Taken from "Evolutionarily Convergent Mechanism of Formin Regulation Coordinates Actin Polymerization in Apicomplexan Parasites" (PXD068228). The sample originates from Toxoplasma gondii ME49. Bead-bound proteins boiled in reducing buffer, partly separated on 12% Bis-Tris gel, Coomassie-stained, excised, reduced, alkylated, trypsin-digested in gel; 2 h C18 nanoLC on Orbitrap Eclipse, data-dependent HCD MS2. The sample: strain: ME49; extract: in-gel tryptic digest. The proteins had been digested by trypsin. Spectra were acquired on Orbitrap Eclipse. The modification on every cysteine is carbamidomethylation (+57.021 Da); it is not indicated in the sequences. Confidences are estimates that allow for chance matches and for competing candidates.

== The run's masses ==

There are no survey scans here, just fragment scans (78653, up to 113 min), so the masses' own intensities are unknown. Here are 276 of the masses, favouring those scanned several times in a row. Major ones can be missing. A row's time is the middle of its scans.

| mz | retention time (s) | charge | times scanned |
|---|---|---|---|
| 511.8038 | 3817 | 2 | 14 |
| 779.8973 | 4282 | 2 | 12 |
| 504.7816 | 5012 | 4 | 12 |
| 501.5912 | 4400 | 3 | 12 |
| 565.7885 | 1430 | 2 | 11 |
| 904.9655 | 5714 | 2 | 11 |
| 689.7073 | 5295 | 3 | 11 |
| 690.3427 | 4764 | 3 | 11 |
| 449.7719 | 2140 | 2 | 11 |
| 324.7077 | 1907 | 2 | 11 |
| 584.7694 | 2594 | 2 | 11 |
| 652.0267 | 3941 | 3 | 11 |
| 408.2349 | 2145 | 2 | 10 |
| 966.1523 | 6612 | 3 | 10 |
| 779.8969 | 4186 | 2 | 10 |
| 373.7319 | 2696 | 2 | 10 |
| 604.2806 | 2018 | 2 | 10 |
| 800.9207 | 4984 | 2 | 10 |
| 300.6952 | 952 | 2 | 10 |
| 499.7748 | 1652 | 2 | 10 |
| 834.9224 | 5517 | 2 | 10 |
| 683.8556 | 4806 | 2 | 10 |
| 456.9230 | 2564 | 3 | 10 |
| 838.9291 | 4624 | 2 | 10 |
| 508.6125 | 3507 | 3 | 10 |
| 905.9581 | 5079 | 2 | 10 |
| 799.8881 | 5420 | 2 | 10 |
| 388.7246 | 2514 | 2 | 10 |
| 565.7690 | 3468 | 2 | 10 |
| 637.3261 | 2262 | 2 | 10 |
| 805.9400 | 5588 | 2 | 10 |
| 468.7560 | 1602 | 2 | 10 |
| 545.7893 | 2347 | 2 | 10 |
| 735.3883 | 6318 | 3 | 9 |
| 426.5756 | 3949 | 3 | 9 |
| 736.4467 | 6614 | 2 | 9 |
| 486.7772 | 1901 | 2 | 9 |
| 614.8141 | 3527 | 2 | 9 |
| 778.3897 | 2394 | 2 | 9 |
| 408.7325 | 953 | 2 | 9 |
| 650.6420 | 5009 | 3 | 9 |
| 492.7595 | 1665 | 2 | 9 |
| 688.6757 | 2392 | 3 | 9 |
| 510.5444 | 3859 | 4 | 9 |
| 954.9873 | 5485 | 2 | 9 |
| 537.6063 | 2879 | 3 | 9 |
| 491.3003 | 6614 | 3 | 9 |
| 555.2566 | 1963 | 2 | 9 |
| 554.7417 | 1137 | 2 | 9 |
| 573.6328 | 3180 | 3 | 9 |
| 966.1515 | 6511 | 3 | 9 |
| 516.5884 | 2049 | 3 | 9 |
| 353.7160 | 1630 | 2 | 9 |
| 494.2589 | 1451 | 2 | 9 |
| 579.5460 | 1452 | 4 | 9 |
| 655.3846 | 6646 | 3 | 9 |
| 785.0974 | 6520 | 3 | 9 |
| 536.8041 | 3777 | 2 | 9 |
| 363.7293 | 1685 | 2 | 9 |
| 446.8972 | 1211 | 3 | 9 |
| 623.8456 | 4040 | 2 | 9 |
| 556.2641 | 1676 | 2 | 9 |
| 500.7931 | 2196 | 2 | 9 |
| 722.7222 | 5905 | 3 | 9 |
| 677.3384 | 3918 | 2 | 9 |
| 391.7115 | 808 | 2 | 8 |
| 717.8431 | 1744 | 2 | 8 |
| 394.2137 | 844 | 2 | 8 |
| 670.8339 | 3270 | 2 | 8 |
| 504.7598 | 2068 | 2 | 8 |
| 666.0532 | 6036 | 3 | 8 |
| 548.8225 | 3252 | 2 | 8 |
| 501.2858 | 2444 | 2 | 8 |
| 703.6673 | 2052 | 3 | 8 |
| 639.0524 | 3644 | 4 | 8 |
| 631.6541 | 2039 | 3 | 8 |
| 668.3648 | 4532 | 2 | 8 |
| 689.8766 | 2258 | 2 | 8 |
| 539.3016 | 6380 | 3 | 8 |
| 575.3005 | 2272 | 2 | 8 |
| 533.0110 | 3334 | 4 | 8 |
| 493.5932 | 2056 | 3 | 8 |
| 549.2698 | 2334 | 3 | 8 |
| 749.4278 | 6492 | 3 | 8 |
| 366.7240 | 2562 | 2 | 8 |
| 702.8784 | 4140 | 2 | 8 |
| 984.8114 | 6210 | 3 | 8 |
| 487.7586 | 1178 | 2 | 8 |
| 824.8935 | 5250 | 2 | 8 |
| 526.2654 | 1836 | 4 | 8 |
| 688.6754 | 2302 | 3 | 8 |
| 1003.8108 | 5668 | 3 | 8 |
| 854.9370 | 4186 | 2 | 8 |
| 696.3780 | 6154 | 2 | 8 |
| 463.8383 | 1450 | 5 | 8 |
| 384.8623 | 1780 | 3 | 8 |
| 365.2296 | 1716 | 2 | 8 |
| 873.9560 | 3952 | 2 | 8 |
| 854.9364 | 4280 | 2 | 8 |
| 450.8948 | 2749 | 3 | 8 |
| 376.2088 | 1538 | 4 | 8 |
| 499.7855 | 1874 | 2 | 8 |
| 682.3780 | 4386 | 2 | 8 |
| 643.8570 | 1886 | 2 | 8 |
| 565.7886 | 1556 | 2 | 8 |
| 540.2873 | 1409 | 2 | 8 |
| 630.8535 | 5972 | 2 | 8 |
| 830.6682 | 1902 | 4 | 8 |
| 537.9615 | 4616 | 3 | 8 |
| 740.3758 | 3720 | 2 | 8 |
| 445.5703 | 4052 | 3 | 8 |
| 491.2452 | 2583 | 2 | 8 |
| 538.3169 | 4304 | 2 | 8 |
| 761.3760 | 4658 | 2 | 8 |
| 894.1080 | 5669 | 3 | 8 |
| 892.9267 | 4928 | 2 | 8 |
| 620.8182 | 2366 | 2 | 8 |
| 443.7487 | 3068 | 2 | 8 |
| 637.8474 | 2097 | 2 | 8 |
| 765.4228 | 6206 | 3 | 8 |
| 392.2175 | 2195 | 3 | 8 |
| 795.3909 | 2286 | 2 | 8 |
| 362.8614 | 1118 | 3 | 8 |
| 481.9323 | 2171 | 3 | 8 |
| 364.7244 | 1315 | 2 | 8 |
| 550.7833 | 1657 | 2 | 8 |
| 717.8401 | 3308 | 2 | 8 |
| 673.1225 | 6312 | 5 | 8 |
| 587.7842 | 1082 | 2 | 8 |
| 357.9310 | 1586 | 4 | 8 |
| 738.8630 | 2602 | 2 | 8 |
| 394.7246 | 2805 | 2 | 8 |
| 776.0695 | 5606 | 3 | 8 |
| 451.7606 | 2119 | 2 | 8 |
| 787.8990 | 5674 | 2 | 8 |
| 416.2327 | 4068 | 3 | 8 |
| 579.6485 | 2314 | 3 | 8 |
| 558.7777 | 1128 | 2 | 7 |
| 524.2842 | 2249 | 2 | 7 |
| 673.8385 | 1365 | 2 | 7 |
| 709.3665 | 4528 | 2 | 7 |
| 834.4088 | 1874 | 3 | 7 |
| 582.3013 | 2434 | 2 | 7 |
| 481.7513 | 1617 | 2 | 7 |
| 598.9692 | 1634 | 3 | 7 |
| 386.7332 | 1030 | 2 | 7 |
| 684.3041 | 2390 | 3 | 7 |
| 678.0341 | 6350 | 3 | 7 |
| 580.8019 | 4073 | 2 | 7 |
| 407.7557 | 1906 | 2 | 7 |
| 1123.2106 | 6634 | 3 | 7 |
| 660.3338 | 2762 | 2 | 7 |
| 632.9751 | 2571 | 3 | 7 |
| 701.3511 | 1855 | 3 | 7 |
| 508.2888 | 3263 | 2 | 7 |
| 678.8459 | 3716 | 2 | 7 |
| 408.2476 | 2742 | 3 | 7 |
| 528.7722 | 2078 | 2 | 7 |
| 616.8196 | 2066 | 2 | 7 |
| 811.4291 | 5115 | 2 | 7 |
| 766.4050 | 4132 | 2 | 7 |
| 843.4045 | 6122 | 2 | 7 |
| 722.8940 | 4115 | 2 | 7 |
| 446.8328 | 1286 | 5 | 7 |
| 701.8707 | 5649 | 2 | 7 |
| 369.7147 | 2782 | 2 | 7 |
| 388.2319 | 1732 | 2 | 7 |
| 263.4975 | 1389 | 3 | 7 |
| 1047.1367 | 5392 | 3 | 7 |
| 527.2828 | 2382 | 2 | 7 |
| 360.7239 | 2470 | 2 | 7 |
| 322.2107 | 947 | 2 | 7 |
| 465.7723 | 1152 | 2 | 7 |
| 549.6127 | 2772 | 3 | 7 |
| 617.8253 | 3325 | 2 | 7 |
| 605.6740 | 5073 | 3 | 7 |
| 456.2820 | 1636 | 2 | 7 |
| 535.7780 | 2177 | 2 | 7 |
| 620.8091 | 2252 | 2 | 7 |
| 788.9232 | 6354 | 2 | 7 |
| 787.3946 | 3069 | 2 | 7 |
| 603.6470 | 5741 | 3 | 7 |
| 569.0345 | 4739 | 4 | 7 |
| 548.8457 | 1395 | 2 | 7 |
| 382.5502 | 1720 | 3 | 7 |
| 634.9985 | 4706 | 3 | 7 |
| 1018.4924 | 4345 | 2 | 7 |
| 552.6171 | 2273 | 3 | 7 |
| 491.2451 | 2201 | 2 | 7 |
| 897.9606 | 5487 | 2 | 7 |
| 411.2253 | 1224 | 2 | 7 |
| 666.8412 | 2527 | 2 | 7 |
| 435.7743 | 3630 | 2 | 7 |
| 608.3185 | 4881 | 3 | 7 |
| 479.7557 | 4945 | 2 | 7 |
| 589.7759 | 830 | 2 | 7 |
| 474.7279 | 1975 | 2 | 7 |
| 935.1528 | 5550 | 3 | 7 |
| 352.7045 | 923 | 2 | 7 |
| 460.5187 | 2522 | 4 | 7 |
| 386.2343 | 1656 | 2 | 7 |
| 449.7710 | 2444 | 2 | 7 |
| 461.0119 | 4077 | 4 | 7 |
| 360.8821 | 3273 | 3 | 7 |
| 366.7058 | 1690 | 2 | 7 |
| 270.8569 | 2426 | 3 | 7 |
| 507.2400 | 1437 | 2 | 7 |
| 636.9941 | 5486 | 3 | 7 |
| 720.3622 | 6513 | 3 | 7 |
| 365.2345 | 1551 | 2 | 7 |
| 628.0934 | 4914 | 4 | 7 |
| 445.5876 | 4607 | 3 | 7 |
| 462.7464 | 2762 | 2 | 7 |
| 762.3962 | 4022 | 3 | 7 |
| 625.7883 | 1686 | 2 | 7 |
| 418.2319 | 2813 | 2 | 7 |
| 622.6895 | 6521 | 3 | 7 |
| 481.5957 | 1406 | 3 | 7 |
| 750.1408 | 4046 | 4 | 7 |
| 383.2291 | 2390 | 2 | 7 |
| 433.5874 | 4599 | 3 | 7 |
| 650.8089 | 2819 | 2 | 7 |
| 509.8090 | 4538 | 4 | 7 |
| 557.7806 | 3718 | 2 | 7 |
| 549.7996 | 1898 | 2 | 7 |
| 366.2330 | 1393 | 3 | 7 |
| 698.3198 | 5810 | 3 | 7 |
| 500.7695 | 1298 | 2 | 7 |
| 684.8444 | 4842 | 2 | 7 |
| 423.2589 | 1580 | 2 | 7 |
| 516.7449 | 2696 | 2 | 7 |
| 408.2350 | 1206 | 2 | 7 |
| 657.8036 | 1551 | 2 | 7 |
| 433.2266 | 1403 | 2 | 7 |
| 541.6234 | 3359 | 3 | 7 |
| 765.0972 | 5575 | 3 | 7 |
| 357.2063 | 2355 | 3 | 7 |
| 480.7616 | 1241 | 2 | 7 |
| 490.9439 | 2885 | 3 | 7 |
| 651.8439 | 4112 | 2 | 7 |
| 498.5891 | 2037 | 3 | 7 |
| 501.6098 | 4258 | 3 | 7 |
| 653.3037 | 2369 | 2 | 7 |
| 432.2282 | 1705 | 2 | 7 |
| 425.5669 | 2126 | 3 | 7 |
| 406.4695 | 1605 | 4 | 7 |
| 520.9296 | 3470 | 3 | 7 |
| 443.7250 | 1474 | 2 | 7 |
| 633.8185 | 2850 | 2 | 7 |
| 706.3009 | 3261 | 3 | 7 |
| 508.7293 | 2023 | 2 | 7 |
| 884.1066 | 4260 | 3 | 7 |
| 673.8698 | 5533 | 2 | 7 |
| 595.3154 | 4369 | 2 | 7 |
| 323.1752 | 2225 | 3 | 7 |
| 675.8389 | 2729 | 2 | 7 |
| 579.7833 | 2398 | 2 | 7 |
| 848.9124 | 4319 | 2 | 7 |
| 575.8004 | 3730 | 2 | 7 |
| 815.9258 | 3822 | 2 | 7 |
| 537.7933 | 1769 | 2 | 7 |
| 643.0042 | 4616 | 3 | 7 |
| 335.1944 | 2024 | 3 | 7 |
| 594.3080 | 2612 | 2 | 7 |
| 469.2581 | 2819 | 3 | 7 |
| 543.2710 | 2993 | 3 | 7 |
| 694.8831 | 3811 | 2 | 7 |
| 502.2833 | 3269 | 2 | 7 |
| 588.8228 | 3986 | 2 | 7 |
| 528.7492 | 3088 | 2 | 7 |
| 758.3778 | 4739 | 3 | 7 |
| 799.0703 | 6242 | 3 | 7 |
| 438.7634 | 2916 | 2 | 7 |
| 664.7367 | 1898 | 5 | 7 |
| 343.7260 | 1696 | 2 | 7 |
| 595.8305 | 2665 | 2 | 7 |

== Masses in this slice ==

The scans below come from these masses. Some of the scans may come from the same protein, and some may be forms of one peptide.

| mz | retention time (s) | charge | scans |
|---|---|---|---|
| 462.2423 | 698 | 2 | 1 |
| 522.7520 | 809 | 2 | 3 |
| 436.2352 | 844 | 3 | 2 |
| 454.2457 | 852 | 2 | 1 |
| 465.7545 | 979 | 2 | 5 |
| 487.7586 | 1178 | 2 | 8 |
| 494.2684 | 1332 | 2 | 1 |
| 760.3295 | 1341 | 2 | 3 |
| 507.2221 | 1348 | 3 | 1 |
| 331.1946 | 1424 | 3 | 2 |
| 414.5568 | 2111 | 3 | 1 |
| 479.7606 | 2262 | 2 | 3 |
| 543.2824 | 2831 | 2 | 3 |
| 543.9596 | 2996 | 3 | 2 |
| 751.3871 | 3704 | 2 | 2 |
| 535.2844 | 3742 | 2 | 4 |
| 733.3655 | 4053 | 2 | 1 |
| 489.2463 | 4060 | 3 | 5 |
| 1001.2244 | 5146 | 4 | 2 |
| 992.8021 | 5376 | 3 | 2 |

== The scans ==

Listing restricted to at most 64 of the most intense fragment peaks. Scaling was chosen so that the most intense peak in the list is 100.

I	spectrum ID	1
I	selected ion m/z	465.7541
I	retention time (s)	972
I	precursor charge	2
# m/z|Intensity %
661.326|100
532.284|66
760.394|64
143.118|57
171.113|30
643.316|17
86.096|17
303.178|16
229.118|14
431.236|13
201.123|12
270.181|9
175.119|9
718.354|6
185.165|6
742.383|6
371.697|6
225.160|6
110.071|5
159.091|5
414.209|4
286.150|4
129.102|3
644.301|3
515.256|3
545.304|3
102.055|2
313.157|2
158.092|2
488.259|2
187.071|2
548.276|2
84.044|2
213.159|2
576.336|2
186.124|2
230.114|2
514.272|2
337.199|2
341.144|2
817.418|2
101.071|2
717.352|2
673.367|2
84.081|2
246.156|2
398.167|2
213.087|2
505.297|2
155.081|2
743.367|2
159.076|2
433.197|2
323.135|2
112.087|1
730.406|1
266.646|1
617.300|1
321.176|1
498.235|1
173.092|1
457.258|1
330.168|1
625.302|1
Putative peptide: GLVETQGAR - very high
Source protein: Trypsin domain-containing protein (TGME49_262920, S8F4S0)
Annotation: 84.04 imm. E-H2O, 86.10 imm. L/I, 101.07 imm. Q, 102.06 imm. E, 112.09 imm. R-NH3, 143.12 a2, 158.09 y1-NH3, 171.11 b2, 175.12 y1, 185.17 LV-CO internal, 201.12 VE-CO internal, 213.16 LV internal, 229.12 VE internal, 230.11 TQ internal, 246.16 y2, 266.65 y5^2, 270.18 b3, 286.15 y3-NH3, 303.18 y3, 330.17 VET internal, 371.70 y7-H2O^2, 414.21 y4-NH3, 431.24 y4, 514.27 y5-H2O, 515.26 y5-NH3, 532.28 y5, 643.32 y6-H2O, 644.30 y6-NH3, 661.33 y6, 742.38 y7-H2O, 743.37 y7-NH3, 760.39 y7

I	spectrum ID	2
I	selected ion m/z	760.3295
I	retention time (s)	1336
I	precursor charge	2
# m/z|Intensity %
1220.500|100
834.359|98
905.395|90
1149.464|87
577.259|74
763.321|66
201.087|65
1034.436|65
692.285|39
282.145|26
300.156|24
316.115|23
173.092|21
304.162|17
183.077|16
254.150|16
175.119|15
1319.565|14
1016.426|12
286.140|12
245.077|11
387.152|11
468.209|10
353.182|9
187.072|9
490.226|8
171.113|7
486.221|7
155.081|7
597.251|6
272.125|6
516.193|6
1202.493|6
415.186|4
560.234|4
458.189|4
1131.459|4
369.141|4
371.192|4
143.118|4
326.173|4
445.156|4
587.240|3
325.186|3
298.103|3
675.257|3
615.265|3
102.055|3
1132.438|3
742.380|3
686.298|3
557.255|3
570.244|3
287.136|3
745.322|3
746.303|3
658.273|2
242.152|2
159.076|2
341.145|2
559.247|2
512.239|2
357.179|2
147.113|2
Putative peptide: EAVADEAAADSGEER - very high
Source protein: Trypsin domain-containing protein (TGME49_262920, S8F4S0)
Annotation: 102.06 a1, 143.12 AV-CO internal, 159.08 AD-CO internal, 171.11 AV internal, 173.09 a2, 175.12 y1, 183.08 b2-H2O, 187.07 AD internal, 201.09 b2, 242.15 AVA internal, 245.08 DE internal, 272.13 EAA internal, 282.15 b3-H2O, 286.14 VAD internal, 287.14 y2-NH3, 298.10 ADE-H2O internal, 300.16 b3, 304.16 y2, 316.12 ADE internal, 353.18 b4-H2O, 357.18 AVAD internal, 371.19 b4, 387.15 ADEA internal, 468.21 b5-H2O, 486.22 b5, 490.23 y4, 559.25 y5-H2O, 560.23 y5-NH3, 577.26 y5, 597.25 b6-H2O, 615.27 b6, 675.26 y6-NH3, 686.30 b7, 692.29 y6, 763.32 y7, 834.36 y8, 905.40 y9, 1016.43 y10-H2O, 1034.44 y10, 1131.46 y11-H2O, 1132.44 y11-NH3, 1149.46 y11, 1202.49 y12-H2O, 1220.50 y12, 1319.57 y13

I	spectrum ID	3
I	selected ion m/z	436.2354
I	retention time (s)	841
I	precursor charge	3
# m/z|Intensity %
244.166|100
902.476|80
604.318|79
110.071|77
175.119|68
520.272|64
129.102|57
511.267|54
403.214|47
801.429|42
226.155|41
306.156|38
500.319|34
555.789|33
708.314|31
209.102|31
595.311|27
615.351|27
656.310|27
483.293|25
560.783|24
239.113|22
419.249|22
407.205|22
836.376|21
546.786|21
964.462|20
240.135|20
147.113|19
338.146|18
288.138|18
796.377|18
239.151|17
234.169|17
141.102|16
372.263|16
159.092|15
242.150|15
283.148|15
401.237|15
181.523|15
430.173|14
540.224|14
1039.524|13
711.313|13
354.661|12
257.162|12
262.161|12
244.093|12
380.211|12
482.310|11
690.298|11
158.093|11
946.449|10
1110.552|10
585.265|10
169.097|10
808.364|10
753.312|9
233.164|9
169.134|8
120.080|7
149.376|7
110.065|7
Putative peptide: VPAHTWDQKPK - very high
Source protein: Trypsin domain-containing protein (TGME49_262920, S8F4S0)
Annotation: 110.07 imm. H, 129.10 y1-H2O, 141.10 PA-CO internal, 147.11 y1, 159.09 imm. W, 169.10 PA internal, 169.13 a2, 209.10 AH internal, 226.16 y2-H2O, 239.11 HT internal, 242.15 y4-NH3^2, 244.09 DQ internal, 244.17 y2, 257.16 QK internal, 306.16 PAH internal, 372.26 y3, 403.21 y10^3, 407.21 PAHT internal, 430.17 WDQ internal, 482.31 y4-H2O, 483.29 y4-NH3, 500.32 y4, 511.27 y8-H2O^2, 520.27 y8^2, 540.22 HTWD internal, 546.79 y9-H2O^2, 555.79 y9^2, 595.31 y10-H2O^2, 604.32 y10^2, 615.35 y5, 708.31 PAHTWD internal, 801.43 y6, 902.48 y7, 1039.52 y8, 1110.55 y9

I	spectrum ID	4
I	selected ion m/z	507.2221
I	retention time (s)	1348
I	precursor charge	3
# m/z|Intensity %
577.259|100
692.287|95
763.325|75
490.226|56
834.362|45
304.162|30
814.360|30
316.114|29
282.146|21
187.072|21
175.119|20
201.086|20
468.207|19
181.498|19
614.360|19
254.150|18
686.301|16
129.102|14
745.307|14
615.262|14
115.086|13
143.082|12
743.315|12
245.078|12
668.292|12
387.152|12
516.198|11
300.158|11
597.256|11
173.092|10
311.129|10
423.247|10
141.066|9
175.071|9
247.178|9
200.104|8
The same neutral mass as scan 2, at another charge and at about the same time. Shared peaks include scan 2's b7, y1, y2, y4, y5, y6, y7 and y8.
Putative peptide: EAVADEAAADSGEER - very high
Source protein: Trypsin domain-containing protein (TGME49_262920, S8F4S0)
Annotation: 115.09 AA-CO internal, 143.08 AA internal, 173.09 a2, 175.12 y1, 187.07 AD internal, 201.09 b2, 245.08 DE internal, 282.15 b3-H2O, 300.16 b3, 304.16 y2, 316.11 ADE internal, 387.15 ADEA internal, 468.21 b5-H2O, 490.23 y4, 577.26 y5, 597.26 b6-H2O, 615.26 b6, 668.29 b7-H2O, 686.30 b7, 692.29 y6, 745.31 y7-H2O, 763.33 y7, 834.36 y8

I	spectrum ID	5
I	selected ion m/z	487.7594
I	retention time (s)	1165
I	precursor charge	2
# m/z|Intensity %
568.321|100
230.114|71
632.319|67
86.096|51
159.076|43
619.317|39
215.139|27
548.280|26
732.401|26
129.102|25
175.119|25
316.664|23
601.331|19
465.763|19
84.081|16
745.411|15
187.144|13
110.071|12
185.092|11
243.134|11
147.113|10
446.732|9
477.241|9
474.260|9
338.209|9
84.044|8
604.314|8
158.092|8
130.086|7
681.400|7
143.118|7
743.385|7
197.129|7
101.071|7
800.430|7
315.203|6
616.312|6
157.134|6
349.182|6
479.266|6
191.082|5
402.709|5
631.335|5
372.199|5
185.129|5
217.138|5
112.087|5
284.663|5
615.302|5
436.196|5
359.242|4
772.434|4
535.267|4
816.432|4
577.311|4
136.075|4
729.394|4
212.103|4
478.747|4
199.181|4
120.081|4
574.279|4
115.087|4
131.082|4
Putative peptide: TGALPVNM(ox)R - very high
Source protein: Trypsin domain-containing protein (TGME49_262920, S8F4S0)
Annotation: 86.10 imm. L/I, 112.09 imm. R-NH3, 131.08 a2, 158.09 y1-NH3, 159.08 b2, 175.12 y1, 212.10 b3-H2O, 230.11 b3, 284.66 y5-CH4SO^2, 316.66 y5^2, 372.20 y3-CH4SO, 436.20 y3, 535.27 y4, 568.32 y5-CH4SO, 632.32 y5, 681.40 y6-CH4SO, 816.43 y7
Another precursor seems to contribute: ELLAAQSSR (2+), giving 243.13 b2, 349.18 y3, 477.24 y4, 548.28 y5, 619.32 y6, 732.40 y7

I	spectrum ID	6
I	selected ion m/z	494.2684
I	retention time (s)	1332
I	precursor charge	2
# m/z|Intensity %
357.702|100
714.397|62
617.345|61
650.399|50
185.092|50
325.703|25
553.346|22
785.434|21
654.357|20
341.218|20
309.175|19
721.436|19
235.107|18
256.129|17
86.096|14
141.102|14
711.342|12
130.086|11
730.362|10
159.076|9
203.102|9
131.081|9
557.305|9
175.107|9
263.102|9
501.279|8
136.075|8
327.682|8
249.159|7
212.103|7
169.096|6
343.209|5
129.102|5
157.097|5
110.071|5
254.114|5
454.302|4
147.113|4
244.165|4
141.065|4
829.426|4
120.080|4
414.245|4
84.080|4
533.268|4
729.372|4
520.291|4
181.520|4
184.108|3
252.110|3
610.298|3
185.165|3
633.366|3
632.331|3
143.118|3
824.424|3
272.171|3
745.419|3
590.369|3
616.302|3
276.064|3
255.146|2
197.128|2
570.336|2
Putative peptide: TTAPPVM(ox)VR - very high
Source protein: Trypsin domain-containing protein (TGME49_262920, S8F4S0)
Annotation: 141.10 AP-CO internal, 169.10 AP internal, 175.11 a2, 185.09 b2-H2O, 197.13 PV internal, 203.10 b2, 256.13 b3-H2O, 309.18 y5^2, 325.70 y6-CH4SO^2, 357.70 y6^2, 520.29 y4, 553.35 y5-CH4SO, 617.35 y5, 650.40 y6-CH4SO, 714.40 y6, 721.44 y7-CH4SO, 785.43 y7

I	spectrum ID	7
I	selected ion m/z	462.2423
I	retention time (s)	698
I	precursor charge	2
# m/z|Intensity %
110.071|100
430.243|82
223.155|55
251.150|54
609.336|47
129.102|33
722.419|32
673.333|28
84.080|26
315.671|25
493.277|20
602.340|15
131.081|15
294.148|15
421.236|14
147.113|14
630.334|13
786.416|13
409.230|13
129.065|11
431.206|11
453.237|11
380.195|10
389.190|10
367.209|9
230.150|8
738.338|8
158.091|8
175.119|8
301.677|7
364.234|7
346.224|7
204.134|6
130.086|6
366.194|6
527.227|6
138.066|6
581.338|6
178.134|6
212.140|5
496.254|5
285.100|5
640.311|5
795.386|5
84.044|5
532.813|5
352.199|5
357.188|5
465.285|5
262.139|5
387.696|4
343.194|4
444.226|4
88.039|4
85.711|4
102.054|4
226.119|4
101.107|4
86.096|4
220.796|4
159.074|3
Putative peptide: HLLEHM(ox)K - very high
Source protein: Trypsin domain-containing protein (TGME49_262920, S8F4S0)
Annotation: 84.04 imm. E-H2O, 84.08 imm. K-NH3, 86.10 imm. L/I, 101.11 imm. K, 102.05 imm. E, 110.07 imm. H, 129.10 y1-H2O, 130.09 y1-NH3, 147.11 y1, 223.16 a2, 230.15 y2-CH4SO, 251.15 b2, 285.10 HM(ox) internal, 294.15 y2, 315.67 b5^2, 346.22 b3-H2O, 364.23 b3, 367.21 y3-CH4SO, 380.20 LEH internal, 389.19 b6^2, 430.24 p-CH4SO^2, 431.21 y3, 453.24 p-H2O^2, 493.28 b4, 496.25 y4-CH4SO, 527.23 LEHM(ox) internal, 602.34 a5, 609.34 y5-CH4SO, 630.33 b5, 673.33 y5, 722.42 y6-CH4SO, 786.42 y6

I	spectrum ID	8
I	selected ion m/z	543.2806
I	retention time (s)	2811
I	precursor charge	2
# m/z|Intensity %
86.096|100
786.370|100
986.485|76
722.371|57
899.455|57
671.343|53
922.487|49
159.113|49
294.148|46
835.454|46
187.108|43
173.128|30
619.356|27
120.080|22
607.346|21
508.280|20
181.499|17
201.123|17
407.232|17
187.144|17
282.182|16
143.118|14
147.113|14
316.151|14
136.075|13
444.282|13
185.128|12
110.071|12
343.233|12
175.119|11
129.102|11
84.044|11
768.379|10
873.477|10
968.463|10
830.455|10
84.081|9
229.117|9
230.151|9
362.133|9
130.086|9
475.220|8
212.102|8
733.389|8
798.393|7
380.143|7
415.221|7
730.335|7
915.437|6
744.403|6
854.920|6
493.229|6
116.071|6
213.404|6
Putative peptide: VSIDYTIM(ox)K - very high
Source protein: Trypsin domain-containing protein (TGME49_262920, S8F4S0)
Annotation: 84.08 imm. K-NH3, 86.10 imm. L/I, 129.10 y1-H2O, 130.09 y1-NH3, 136.08 imm. Y, 147.11 y1, 159.11 a2, 173.13 SI-CO internal, 187.11 b2, 201.12 SI internal, 229.12 ID internal, 230.15 y2-CH4SO, 282.18 b3-H2O, 294.15 y2, 316.15 SID internal, 343.23 y3-CH4SO, 362.13 DYT-H2O internal, 380.14 DYT internal, 407.23 y3, 415.22 b4, 444.28 y4-CH4SO, 493.23 IDYT internal, 508.28 y4, 607.35 y5-CH4SO, 671.34 y5, 722.37 y6-CH4SO, 786.37 y6, 835.45 y7-CH4SO, 899.46 y7, 922.49 y8-CH4SO, 986.49 y8

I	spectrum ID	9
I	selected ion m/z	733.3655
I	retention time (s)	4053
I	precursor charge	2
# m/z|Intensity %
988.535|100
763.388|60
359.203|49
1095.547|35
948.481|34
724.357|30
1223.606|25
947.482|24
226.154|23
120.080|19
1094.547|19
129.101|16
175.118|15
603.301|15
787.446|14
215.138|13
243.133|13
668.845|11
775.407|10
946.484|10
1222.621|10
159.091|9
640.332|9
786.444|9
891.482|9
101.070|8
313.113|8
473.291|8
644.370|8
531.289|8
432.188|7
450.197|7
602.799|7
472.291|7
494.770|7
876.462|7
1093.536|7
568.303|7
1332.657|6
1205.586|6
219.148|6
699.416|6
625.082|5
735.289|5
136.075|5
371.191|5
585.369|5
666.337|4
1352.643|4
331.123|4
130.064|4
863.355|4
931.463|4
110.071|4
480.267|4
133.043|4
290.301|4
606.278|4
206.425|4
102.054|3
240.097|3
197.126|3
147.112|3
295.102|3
Putative peptide: EGSGFPKPWSAFR - very high
Source protein: Trypsin domain-containing protein (TGME49_262920, S8F4S0)
Annotation: 102.05 a1, 120.08 imm. F, 159.09 imm. W, 175.12 y1, 313.11 b4-H2O, 331.12 b4, 494.77 y8^2, 568.30 y9^2, 640.33 y11^2, 666.34 y5, 668.85 y12^2, 724.36 p-H2O^2, 763.39 y6, 891.48 y7, 988.54 y8
Another precursor seems to contribute: IEQFCSNLLPSR (2+), giving 243.13 b2, 359.20 y3, 371.19 b3, 472.29 y4, 585.37 y5, 699.42 y6, 786.44 y7

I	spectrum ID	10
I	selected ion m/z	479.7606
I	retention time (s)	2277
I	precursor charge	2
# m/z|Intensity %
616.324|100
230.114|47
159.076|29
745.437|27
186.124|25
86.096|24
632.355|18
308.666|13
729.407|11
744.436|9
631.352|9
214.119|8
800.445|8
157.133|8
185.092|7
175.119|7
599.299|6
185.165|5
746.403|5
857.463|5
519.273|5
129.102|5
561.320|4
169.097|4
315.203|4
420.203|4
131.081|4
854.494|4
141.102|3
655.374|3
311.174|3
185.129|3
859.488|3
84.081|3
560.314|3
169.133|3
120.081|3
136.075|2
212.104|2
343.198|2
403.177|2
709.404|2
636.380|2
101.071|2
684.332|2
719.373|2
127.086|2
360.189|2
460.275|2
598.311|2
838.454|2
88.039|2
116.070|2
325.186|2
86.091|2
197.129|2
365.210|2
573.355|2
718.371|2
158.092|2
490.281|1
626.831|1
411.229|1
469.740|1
Compared with scan 5, the neutral mass is about 16.00 Da lighter. Shared peaks include scan 5's b2, b3 and y1. Moved by the same mass, divided by the ion's charge: scan 5's y3 to 420.20, y4 to 519.27, y5 to 616.32, y5^2 to 308.67, y7 to 800.45.
Putative peptide: TGALPVNMR - very high
Source protein: Trypsin domain-containing protein (TGME49_262920, S8F4S0)
Annotation: 86.10 imm. L/I, 131.08 a2, 157.13 AL-CO internal, 158.09 y1-NH3, 159.08 b2, 169.13 PV-CO internal, 175.12 y1, 185.13 AL internal, 186.12 VN-CO internal, 197.13 PV internal, 212.10 b3-H2O, 214.12 VN internal, 230.11 b3, 308.67 y5^2, 311.17 PVN internal, 315.20 a4, 325.19 b4-H2O, 343.20 b4, 365.21 y6^2, 403.18 y3-NH3, 420.20 y3, 519.27 y4, 599.30 y5-NH3, 616.32 y5, 729.41 y6, 800.45 y7, 857.46 y8

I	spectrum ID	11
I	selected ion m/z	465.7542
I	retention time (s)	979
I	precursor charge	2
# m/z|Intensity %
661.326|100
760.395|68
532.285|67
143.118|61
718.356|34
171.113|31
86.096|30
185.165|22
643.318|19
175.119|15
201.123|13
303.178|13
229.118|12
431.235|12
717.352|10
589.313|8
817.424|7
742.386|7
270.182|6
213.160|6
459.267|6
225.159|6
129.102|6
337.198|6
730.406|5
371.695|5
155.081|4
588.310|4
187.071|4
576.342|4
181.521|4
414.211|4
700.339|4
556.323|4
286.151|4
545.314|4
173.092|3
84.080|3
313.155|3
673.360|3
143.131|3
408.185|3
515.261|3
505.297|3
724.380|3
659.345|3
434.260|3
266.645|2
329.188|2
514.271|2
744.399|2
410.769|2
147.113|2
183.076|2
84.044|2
Same precursor as scan 1 and at about the same time. Shared peaks include that scan's b3, y1, y3, y4, y5, y5^2, y6 and y7.
Putative peptide: GLVETQGAR - very high
Source protein: Trypsin domain-containing protein (TGME49_262920, S8F4S0)
Annotation: 84.04 imm. E-H2O, 86.10 imm. L/I, 143.12 a2, 171.11 b2, 175.12 y1, 185.17 LV-CO internal, 201.12 VE-CO internal, 213.16 LV internal, 229.12 VE internal, 266.65 y5^2, 270.18 b3, 286.15 y3-NH3, 303.18 y3, 371.70 y7-H2O^2, 414.21 y4-NH3, 431.24 y4, 514.27 y5-H2O, 515.26 y5-NH3, 532.29 y5, 643.32 y6-H2O, 661.33 y6, 742.39 y7-H2O, 760.40 y7

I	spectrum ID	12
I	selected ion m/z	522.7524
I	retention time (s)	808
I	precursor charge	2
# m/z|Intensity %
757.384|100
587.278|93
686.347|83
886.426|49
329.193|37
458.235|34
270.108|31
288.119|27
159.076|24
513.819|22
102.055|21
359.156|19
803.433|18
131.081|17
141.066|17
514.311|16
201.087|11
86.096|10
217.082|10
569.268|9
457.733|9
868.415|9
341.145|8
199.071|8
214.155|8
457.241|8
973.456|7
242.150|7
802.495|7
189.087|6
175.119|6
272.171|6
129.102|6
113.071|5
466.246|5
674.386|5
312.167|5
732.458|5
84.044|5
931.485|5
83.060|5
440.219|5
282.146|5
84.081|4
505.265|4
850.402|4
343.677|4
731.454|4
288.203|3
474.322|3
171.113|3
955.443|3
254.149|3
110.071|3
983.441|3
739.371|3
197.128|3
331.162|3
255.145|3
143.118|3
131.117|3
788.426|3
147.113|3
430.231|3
Putative peptide: ASEAVEEGPR - very high
Source protein: Trypsin domain-containing protein (TGME49_262920, S8F4S0)
Annotation: 84.04 imm. E-H2O, 102.06 imm. E, 131.08 a2, 141.07 b2-H2O, 143.12 AV-CO internal, 159.08 b2, 171.11 AV internal, 175.12 y1, 189.09 SE-CO internal, 199.07 SE-H2O internal, 201.09 EA internal, 217.08 SE internal, 255.15 y2-NH3, 270.11 b3-H2O, 272.17 y2, 288.12 b3, 312.17 y3-NH3, 329.19 y3, 331.16 a4, 341.15 b4-H2O, 343.68 y6^2, 359.16 b4, 440.22 b5-H2O, 458.24 y4, 686.35 y6, 739.37 y7-H2O, 757.38 y7, 868.42 y8-H2O, 886.43 y8, 955.44 y9-H2O, 973.46 y9

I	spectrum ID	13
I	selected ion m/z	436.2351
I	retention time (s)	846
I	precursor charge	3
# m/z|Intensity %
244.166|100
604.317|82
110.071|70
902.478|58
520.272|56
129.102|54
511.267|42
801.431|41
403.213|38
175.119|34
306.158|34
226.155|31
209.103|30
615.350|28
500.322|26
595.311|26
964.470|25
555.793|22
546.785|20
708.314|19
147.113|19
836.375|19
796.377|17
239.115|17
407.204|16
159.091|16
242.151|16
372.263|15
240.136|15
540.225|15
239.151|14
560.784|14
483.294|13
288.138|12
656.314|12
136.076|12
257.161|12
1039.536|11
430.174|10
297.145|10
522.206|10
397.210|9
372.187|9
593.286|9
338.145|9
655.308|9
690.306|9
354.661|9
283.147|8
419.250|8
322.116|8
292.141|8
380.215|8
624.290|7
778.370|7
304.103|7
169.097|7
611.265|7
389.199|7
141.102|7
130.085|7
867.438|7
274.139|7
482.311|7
Same precursor as scan 3 and at about the same time. The peaks in common include scan 3's y5, y6, y7, y8, y8^2, y9^2, y10^2 and y10^3.
Putative peptide: VPAHTWDQKPK - very high
Source protein: Trypsin domain-containing protein (TGME49_262920, S8F4S0)
Annotation: 110.07 imm. H, 129.10 y1-H2O, 130.09 y1-NH3, 141.10 PA-CO internal, 147.11 y1, 159.09 imm. W, 169.10 PA internal, 209.10 AH internal, 226.16 y2-H2O, 239.12 HT internal, 242.15 y4-NH3^2, 244.17 y2, 257.16 QK internal, 288.14 TW internal, 306.16 PAH internal, 372.19 DQK internal, 372.26 y3, 403.21 y10^3, 407.20 PAHT internal, 430.17 WDQ internal, 482.31 y4-H2O, 483.29 y4-NH3, 500.32 y4, 511.27 y8-H2O^2, 520.27 y8^2, 540.23 HTWD internal, 546.79 y9-H2O^2, 555.79 y9^2, 593.29 PAHTW internal, 595.31 y10-H2O^2, 604.32 y10^2, 615.35 y5, 708.31 PAHTWD internal, 801.43 y6, 902.48 y7, 1039.54 y8

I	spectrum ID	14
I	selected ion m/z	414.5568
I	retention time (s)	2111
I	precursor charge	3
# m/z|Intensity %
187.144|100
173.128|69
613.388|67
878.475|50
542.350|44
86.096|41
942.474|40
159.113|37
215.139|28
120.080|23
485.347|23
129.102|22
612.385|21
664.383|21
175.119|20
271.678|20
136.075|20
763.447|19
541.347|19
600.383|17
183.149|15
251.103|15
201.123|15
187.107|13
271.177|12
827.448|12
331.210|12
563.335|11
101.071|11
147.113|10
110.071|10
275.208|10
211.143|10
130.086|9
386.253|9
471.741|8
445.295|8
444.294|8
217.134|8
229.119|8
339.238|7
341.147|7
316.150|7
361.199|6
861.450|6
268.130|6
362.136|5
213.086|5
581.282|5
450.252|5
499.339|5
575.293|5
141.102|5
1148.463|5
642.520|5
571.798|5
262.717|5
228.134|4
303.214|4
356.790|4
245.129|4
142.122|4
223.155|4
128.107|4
Compared with scan 8, the neutral mass is about 156.10 Da heavier. The peaks in common include scan 8's b2. Shifted by that mass: that scan's y1 to 303.21 (y2 here), y2 to 450.25 (y3 here), y3 to 563.34 (y4 here), y4 to 664.38 (y5 here), y5 to 827.45 (y6 here).
Putative peptide: VSIDYTIM(ox)KR - very high
Source protein: Trypsin domain-containing protein (TGME49_262920, S8F4S0)
Annotation: 86.10 imm. L/I, 136.08 imm. Y, 159.11 a2, 175.12 y1, 187.11 b2, 303.21 y2, 316.15 SID internal, 386.25 y3-CH4SO, 450.25 y3, 471.74 y7^2, 499.34 y4-CH4SO, 563.34 y4, 571.80 y9^2, 600.38 y5-CH4SO, 664.38 y5, 763.45 y6-CH4SO, 827.45 y6, 878.48 y7-CH4SO, 942.47 y7
Another precursor seems to contribute: TIAPIVGR (2+), giving 215.14 b2, 331.21 y3, 444.29 y4, 541.35 y5, 612.39 y6

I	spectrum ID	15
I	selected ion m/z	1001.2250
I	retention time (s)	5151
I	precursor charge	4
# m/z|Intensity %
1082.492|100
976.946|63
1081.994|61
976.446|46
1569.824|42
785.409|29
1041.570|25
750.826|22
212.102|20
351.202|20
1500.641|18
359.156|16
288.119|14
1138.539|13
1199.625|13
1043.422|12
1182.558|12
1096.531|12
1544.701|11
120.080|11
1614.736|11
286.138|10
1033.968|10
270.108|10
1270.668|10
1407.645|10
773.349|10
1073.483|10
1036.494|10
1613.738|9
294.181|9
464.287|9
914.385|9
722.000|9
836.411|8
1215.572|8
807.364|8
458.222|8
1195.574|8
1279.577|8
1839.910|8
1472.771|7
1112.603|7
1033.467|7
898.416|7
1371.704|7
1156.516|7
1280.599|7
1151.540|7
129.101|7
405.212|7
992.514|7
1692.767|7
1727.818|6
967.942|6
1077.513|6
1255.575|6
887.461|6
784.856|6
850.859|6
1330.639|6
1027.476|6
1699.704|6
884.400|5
Putative peptide: ASEAVEEGPRSEEELLLPNPYFHQQDAEENEIGFK - very high
Source protein: Trypsin domain-containing protein (TGME49_262920, S8F4S0)
Annotation: 120.08 imm. F, 129.10 y1-H2O, 270.11 b3-H2O, 288.12 b3, 294.18 y2, 351.20 y3, 359.16 b4, 458.22 b5, 464.29 y4, 750.83 b14^2, 807.36 b15^2, 836.41 y7, 967.94 y16-NH3^2, 976.45 y16^2, 976.95 y16^2 M+1, 1033.47 y17^2, 1033.97 y17^2 M+1, 1036.49 y9, 1073.48 y18-NH3^2, 1081.99 y18^2, 1082.49 y18^2 M+1, 1138.54 y19^2, 1279.58 y11, 1407.65 y12, 1500.64 b14, 1544.70 y13, 1613.74 b15, 1614.74 b15 M+1, 1839.91 b17
Another precursor seems to contribute: EVGFPTTASAPHSILEAFK (2+), giving 286.14 b3, 1041.57 y9, 1112.60 y10, 1195.57 b12, 1472.77 y14, 1569.82 y15

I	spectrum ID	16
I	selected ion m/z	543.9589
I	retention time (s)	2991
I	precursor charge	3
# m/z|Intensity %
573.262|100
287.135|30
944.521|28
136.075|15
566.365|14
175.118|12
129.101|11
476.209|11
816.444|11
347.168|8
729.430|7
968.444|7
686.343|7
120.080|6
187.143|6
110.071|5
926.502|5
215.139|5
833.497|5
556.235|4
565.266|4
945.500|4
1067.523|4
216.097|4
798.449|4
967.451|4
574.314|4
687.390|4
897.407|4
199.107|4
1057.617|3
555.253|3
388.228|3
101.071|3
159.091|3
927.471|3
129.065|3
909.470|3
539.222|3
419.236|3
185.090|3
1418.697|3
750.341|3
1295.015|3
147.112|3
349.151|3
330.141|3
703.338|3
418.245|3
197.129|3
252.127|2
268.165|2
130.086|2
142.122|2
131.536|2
Putative peptide: KLGPGIYSQIPEGDR - very high
Source protein: Trypsin domain-containing protein (TGME49_262920, S8F4S0)
Annotation: 101.07 imm. Q, 136.08 imm. Y, 175.12 y1, 216.10 SQ internal, 268.17 LGP internal, 287.14 y5^2, 330.14 y3-NH3, 347.17 y3, 476.21 y4, 555.25 y5-H2O, 556.24 y5-NH3, 566.37 b6, 573.26 y5, 686.34 y6, 729.43 b7, 798.45 b8-H2O, 926.50 b9-H2O, 944.52 b9

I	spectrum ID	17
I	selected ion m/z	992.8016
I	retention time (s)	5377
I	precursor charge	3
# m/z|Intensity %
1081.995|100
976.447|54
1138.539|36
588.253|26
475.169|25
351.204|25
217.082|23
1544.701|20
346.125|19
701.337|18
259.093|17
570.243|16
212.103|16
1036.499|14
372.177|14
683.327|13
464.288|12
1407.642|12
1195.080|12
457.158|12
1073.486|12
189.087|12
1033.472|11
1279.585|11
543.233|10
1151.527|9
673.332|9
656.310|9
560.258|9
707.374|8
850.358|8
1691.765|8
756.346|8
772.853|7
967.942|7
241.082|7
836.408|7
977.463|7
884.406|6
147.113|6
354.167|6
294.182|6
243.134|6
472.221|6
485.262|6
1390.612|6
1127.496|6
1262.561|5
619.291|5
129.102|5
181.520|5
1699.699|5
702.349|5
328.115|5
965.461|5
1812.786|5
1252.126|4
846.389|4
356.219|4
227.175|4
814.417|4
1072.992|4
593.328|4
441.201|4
Relative to scan 15, this peptide measures about 1025.49 Da lighter. Recurring here: that scan's y9, y11, y12, y13, y16^2, y17^2, y18^2 and y19^2. Moved by the same mass: scan 15's b15 to 588.25 (b5 here), b17 to 814.42 (b7 here).
Putative peptide: SEEELLLPNPYFHQQDAEENEIGFK - very high
Source protein: Trypsin domain-containing protein (TGME49_262920, S8F4S0)
Annotation: 129.10 y1-H2O, 147.11 y1, 189.09 a2, 212.10 PN internal, 217.08 b2, 227.18 LL internal, 241.08 EE-H2O internal, 243.13 EL internal, 259.09 EE internal, 294.18 y2, 328.12 b3-H2O, 346.13 b3, 351.20 y3, 354.17 EEL-H2O internal, 356.22 ELL internal, 372.18 EEL internal, 457.16 b4-H2O, 464.29 y4, 472.22 PNPY internal, 475.17 b4, 485.26 EELL internal, 560.26 a5, 570.24 b5-H2O, 588.25 b5, 593.33 y5, 619.29 PNPYF internal, 683.33 b6-H2O, 701.34 b6, 707.37 y6, 756.35 PNPYFH internal, 772.85 y13^2, 814.42 b7, 846.39 y14^2, 965.46 y8, 967.94 y16-NH3^2, 976.45 y16^2, 1033.47 y17^2, 1036.50 y9, 1072.99 y18-H2O^2, 1073.49 y18-NH3^2, 1082.00 y18^2, 1138.54 y19^2, 1151.53 y10, 1195.08 y20^2, 1262.56 y11-NH3, 1279.59 y11, 1390.61 y12-NH3, 1407.64 y12, 1544.70 y13, 1691.77 y14

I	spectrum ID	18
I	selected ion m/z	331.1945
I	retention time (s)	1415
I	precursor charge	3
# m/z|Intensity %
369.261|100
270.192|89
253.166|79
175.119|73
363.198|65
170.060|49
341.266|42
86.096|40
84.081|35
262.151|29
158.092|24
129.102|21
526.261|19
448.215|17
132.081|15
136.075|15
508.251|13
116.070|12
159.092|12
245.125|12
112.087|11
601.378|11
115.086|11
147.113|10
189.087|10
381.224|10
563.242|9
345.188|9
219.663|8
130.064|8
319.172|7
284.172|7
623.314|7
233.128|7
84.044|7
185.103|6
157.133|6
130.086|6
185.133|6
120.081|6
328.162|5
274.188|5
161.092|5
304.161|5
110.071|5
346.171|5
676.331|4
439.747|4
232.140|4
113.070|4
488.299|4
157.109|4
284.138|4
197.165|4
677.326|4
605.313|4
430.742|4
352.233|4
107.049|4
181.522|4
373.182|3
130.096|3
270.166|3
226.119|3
Putative peptide: IRVPYTSR - very high
Source protein: Trypsin domain-containing protein (TGME49_262920, S8F4S0)
Annotation: 86.10 imm. L/I, 112.09 imm. R-NH3, 136.08 imm. Y, 157.11 y1-H2O, 158.09 y1-NH3, 161.09 TS-CO internal, 175.12 y1, 185.13 b3^2, 189.09 TS internal, 245.13 y2-NH3, 253.17 b2-NH3, 262.15 y2, 270.19 b2, 341.27 a3, 345.19 y3-H2O, 346.17 y3-NH3, 352.23 b3-NH3, 363.20 y3, 369.26 b3, 430.74 y7-H2O^2, 439.75 y7^2, 508.25 y4-H2O, 526.26 y4, 623.31 y5

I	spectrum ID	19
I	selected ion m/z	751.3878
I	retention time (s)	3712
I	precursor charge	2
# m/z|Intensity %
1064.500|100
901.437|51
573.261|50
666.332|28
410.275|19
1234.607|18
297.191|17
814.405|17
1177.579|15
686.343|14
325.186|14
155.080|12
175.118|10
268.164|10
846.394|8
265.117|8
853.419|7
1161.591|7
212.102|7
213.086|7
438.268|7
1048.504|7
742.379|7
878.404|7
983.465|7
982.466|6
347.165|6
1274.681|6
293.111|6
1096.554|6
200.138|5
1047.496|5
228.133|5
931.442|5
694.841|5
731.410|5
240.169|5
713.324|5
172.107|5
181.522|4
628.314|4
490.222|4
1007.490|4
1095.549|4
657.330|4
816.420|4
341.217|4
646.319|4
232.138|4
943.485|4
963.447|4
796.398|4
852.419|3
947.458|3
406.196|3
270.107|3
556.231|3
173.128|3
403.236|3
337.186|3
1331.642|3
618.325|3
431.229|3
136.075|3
Relative to scan 16, this peptide measures about 128.09 Da lighter. Recurring here: scan 16's y1, y3, y5 and y6. Moved by the same mass: that scan's b6 to 438.27 (b5 here), b9 to 816.42 (b8 here).
Putative peptide: LGPGIYSQIPEGDR - very high
Source protein: Trypsin domain-containing protein (TGME49_262920, S8F4S0)
Annotation: 136.08 imm. Y, 155.08 GP internal, 175.12 y1, 212.10 GPG internal, 240.17 a3, 268.16 b3, 297.19 a4, 325.19 b4, 347.17 y3, 410.28 a5, 431.23 PGIY internal, 438.27 b5, 556.23 y5-NH3, 573.26 y5, 646.32 PGIYSQ internal, 657.33 y12-H2O^2, 666.33 y12^2, 686.34 y6, 694.84 y13^2, 742.38 p-H2O^2, 796.40 y7-H2O, 814.41 y7, 816.42 b8, 901.44 y8, 1064.50 y9, 1177.58 y10, 1234.61 y11, 1331.64 y12

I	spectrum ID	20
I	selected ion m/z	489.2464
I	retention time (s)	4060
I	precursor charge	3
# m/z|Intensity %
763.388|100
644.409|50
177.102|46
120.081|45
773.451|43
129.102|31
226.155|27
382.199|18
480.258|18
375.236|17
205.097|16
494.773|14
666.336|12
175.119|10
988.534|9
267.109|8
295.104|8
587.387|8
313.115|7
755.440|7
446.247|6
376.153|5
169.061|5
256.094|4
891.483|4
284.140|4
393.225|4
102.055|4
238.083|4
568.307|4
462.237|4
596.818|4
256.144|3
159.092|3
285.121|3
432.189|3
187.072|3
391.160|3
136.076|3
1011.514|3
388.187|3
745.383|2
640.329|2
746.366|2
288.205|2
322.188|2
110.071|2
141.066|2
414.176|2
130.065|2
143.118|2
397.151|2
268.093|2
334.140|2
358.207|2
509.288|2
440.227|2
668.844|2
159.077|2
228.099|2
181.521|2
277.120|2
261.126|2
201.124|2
The same neutral mass as scan 9, at another charge and at about the same time. The peaks in common include scan 9's y5, y6, y7, y8, y8^2, y9^2, y11^2 and y12^2.
Putative peptide: EGSGFPKPWSAFR - very high
Source protein: Trypsin domain-containing protein (TGME49_262920, S8F4S0)
Annotation: 102.06 a1, 120.08 imm. F, 159.08 a2, 159.09 imm. W, 169.06 b2-H2O, 175.12 y1, 187.07 b2, 226.16 PK internal, 256.09 b3-H2O, 256.14 PW-CO internal, 284.14 PW internal, 313.12 b4-H2O, 322.19 y2, 382.20 y6^2, 393.23 y3, 446.25 y7^2, 480.26 y4, 494.77 y8^2, 509.29 PKPW internal, 568.31 y9^2, 596.82 y10^2, 640.33 y11^2, 666.34 y5, 668.84 y12^2, 745.38 y6-H2O, 746.37 y6-NH3, 763.39 y6, 891.48 y7, 988.53 y8
Another precursor seems to contribute: GFEGVISLR (2+), giving 205.10 b2, 288.21 y2, 334.14 b3, 375.24 y3, 391.16 b4, 587.39 y5, 644.41 y6, 773.45 y7

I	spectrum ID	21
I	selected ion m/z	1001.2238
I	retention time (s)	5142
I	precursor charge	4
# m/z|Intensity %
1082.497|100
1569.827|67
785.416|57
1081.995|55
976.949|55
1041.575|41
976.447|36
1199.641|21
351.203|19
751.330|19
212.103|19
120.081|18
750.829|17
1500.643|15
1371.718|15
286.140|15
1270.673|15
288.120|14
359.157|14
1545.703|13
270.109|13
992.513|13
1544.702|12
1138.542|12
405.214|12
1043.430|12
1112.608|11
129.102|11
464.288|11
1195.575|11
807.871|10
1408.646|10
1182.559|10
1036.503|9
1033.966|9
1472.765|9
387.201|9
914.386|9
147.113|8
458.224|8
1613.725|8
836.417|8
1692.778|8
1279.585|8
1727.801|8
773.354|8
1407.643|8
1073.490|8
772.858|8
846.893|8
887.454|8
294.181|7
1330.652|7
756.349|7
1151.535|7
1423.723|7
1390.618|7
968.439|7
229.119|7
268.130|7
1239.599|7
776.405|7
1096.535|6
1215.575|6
Same precursor as scan 15 and at about the same time. The peaks in common include scan 15's y7, y9, y11, y12, y13, y16^2, y18^2 and y19^2.
Putative peptide: ASEAVEEGPRSEEELLLPNPYFHQQDAEENEIGFK - very high
Source protein: Trypsin domain-containing protein (TGME49_262920, S8F4S0)
Annotation: 120.08 imm. F, 129.10 y1-H2O, 147.11 y1, 270.11 b3-H2O, 288.12 b3, 294.18 y2, 351.20 y3, 359.16 b4, 458.22 b5, 464.29 y4, 750.83 b14^2, 751.33 b14^2 M+1, 756.35 PNPYFH internal, 772.86 y13^2, 773.35 y13^2 M+1, 836.42 y7, 976.45 y16^2, 976.95 y16^2 M+1, 1036.50 y9, 1073.49 y18-NH3^2, 1082.00 y18^2, 1082.50 y18^2 M+1, 1138.54 y19^2, 1151.54 y10, 1279.59 y11, 1390.62 y12-NH3, 1407.64 y12, 1408.65 y12 M+1, 1500.64 b14, 1544.70 y13, 1545.70 y13 M+1, 1613.73 b15
Another precursor seems to contribute: EVGFPTTASAPHSILEAFK (2+), giving 229.12 b2, 286.14 b3, 1041.58 y9, 1112.61 y10, 1195.58 b12, 1199.64 y11, 1569.83 y15

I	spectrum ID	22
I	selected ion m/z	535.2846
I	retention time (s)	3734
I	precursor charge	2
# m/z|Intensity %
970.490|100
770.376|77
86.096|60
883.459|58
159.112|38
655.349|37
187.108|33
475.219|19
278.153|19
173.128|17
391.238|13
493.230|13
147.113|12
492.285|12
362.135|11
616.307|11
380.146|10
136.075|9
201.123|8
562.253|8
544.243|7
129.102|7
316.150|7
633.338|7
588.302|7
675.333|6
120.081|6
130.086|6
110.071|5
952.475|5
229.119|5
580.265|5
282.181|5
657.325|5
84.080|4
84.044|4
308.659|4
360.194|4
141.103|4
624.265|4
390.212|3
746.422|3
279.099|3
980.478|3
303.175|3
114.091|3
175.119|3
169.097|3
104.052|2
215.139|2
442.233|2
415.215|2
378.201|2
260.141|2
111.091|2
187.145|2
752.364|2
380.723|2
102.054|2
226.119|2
Compared with scan 8, the neutral mass is about 15.99 Da lighter. Recurring here: that scan's b2, b4 and y1. Shifted by that mass: that scan's y2 to 278.15, y3 to 391.24, y4 to 492.29, y5 to 655.35, y6 to 770.38.
Putative peptide: VSIDYTIMK - very high
Source protein: Trypsin domain-containing protein (TGME49_262920, S8F4S0)
Annotation: 84.08 imm. K-NH3, 86.10 imm. L/I, 104.05 imm. M, 129.10 y1-H2O, 130.09 y1-NH3, 136.08 imm. Y, 147.11 y1, 159.11 a2, 169.10 b2-H2O, 173.13 SI-CO internal, 187.11 b2, 187.15 TI-CO internal, 201.12 SI internal, 215.14 TI internal, 229.12 ID internal, 260.14 y2-H2O, 278.15 y2, 279.10 DY internal, 282.18 b3-H2O, 316.15 SID internal, 360.19 YTI-H2O internal, 362.14 DYT-H2O internal, 378.20 YTI internal, 380.15 DYT internal, 391.24 y3, 415.22 b4, 442.23 y7^2, 492.29 y4, 493.23 IDYT internal, 655.35 y5, 752.36 y6-H2O, 770.38 y6, 883.46 y7, 952.48 y8-H2O, 970.49 y8
Another precursor seems to contribute: GPLHEVLQDPEGWK (3+), giving 390.21 y3, 616.31 y5, 633.34 b6, 746.42 b7

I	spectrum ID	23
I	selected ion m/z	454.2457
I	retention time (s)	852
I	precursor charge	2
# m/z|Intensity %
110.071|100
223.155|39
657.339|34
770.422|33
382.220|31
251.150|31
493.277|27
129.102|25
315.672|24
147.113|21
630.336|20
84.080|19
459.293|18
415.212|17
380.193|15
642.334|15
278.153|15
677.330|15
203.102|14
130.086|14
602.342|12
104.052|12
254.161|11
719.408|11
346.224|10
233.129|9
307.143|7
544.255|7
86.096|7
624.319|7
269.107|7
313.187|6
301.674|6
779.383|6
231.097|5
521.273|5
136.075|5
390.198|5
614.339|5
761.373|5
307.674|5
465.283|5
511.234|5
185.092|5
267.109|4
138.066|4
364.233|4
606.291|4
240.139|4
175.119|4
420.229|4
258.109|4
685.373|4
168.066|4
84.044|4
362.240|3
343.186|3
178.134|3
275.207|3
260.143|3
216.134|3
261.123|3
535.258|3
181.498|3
Relative to scan 7, the neutral mass is about 15.99 Da lighter. The peaks in common include that scan's b2, b3, b4, b5, b5^2 and y1. Shifted by that mass: scan 7's y2 to 278.15, y3 to 415.21, y5 to 657.34, y6 to 770.42.
Putative peptide: HLLEHMK - very high
Source protein: Trypsin domain-containing protein (TGME49_262920, S8F4S0)
Annotation: 84.04 imm. E-H2O, 84.08 imm. K-NH3, 86.10 imm. L/I, 104.05 imm. M, 110.07 imm. H, 129.10 y1-H2O, 130.09 y1-NH3, 147.11 y1, 223.16 a2, 251.15 b2, 260.14 y2-H2O, 267.11 EH internal, 269.11 HM internal, 278.15 y2, 315.67 b5^2, 346.22 b3-H2O, 364.23 b3, 380.19 LEH internal, 415.21 y3, 465.28 a4, 493.28 b4, 511.23 LEHM internal, 544.26 y4, 602.34 a5, 630.34 b5, 657.34 y5, 761.37 b6, 770.42 y6

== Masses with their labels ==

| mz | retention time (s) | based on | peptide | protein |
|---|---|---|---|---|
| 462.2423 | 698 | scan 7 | HLLEHM(ox)K | Trypsin domain-containing protein (S8F4S0) |
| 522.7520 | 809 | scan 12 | ASEAVEEGPR | Trypsin domain-containing protein (S8F4S0) |
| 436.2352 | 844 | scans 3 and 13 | VPAHTWDQKPK | Trypsin domain-containing protein (S8F4S0) |
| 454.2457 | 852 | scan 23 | HLLEHMK | Trypsin domain-containing protein (S8F4S0) |
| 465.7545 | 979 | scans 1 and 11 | GLVETQGAR | Trypsin domain-containing protein (S8F4S0) |
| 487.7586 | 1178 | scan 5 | TGALPVNM(ox)R | Trypsin domain-containing protein (S8F4S0) |
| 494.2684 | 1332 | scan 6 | TTAPPVM(ox)VR | Trypsin domain-containing protein (S8F4S0) |
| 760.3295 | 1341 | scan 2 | EAVADEAAADSGEER | Trypsin domain-containing protein (S8F4S0) |
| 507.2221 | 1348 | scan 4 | EAVADEAAADSGEER | Trypsin domain-containing protein (S8F4S0) |
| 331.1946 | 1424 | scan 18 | IRVPYTSR | Trypsin domain-containing protein (S8F4S0) |
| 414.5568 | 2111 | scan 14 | VSIDYTIM(ox)KR | Trypsin domain-containing protein (S8F4S0) |
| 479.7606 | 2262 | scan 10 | TGALPVNMR | Trypsin domain-containing protein (S8F4S0) |
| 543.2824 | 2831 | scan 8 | VSIDYTIM(ox)K | Trypsin domain-containing protein (S8F4S0) |
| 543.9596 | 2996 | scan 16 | KLGPGIYSQIPEGDR | Trypsin domain-containing protein (S8F4S0) |
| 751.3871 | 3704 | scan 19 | LGPGIYSQIPEGDR | Trypsin domain-containing protein (S8F4S0) |
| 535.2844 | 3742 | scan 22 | VSIDYTIMK | Trypsin domain-containing protein (S8F4S0) |
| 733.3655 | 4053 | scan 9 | EGSGFPKPWSAFR | Trypsin domain-containing protein (S8F4S0) |
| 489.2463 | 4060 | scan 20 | EGSGFPKPWSAFR | Trypsin domain-containing protein (S8F4S0) |
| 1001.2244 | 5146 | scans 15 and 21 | ASEAVEEGPRSEEELLLPNPYFHQQDAEENEIGFK | Trypsin domain-containing protein (S8F4S0) |
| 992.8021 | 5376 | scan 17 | SEEELLLPNPYFHQQDAEENEIGFK | Trypsin domain-containing protein (S8F4S0) |

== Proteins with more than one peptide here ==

- Scans 1, 2, 3, 4, 5, 6, 7, 8, 9, 10, 11, 12, 13, 14, 15, 16, 17, 18, 19, 20, 21, 22 and 23: 15 peptides of Trypsin domain-containing protein (TGME49_262920, S8F4S0). These scans cover residues 423-430, 561-593, 598-612, 618-630, 691-699, 726-760, 787-796, 826-836 and 851-857 of its 972 residues.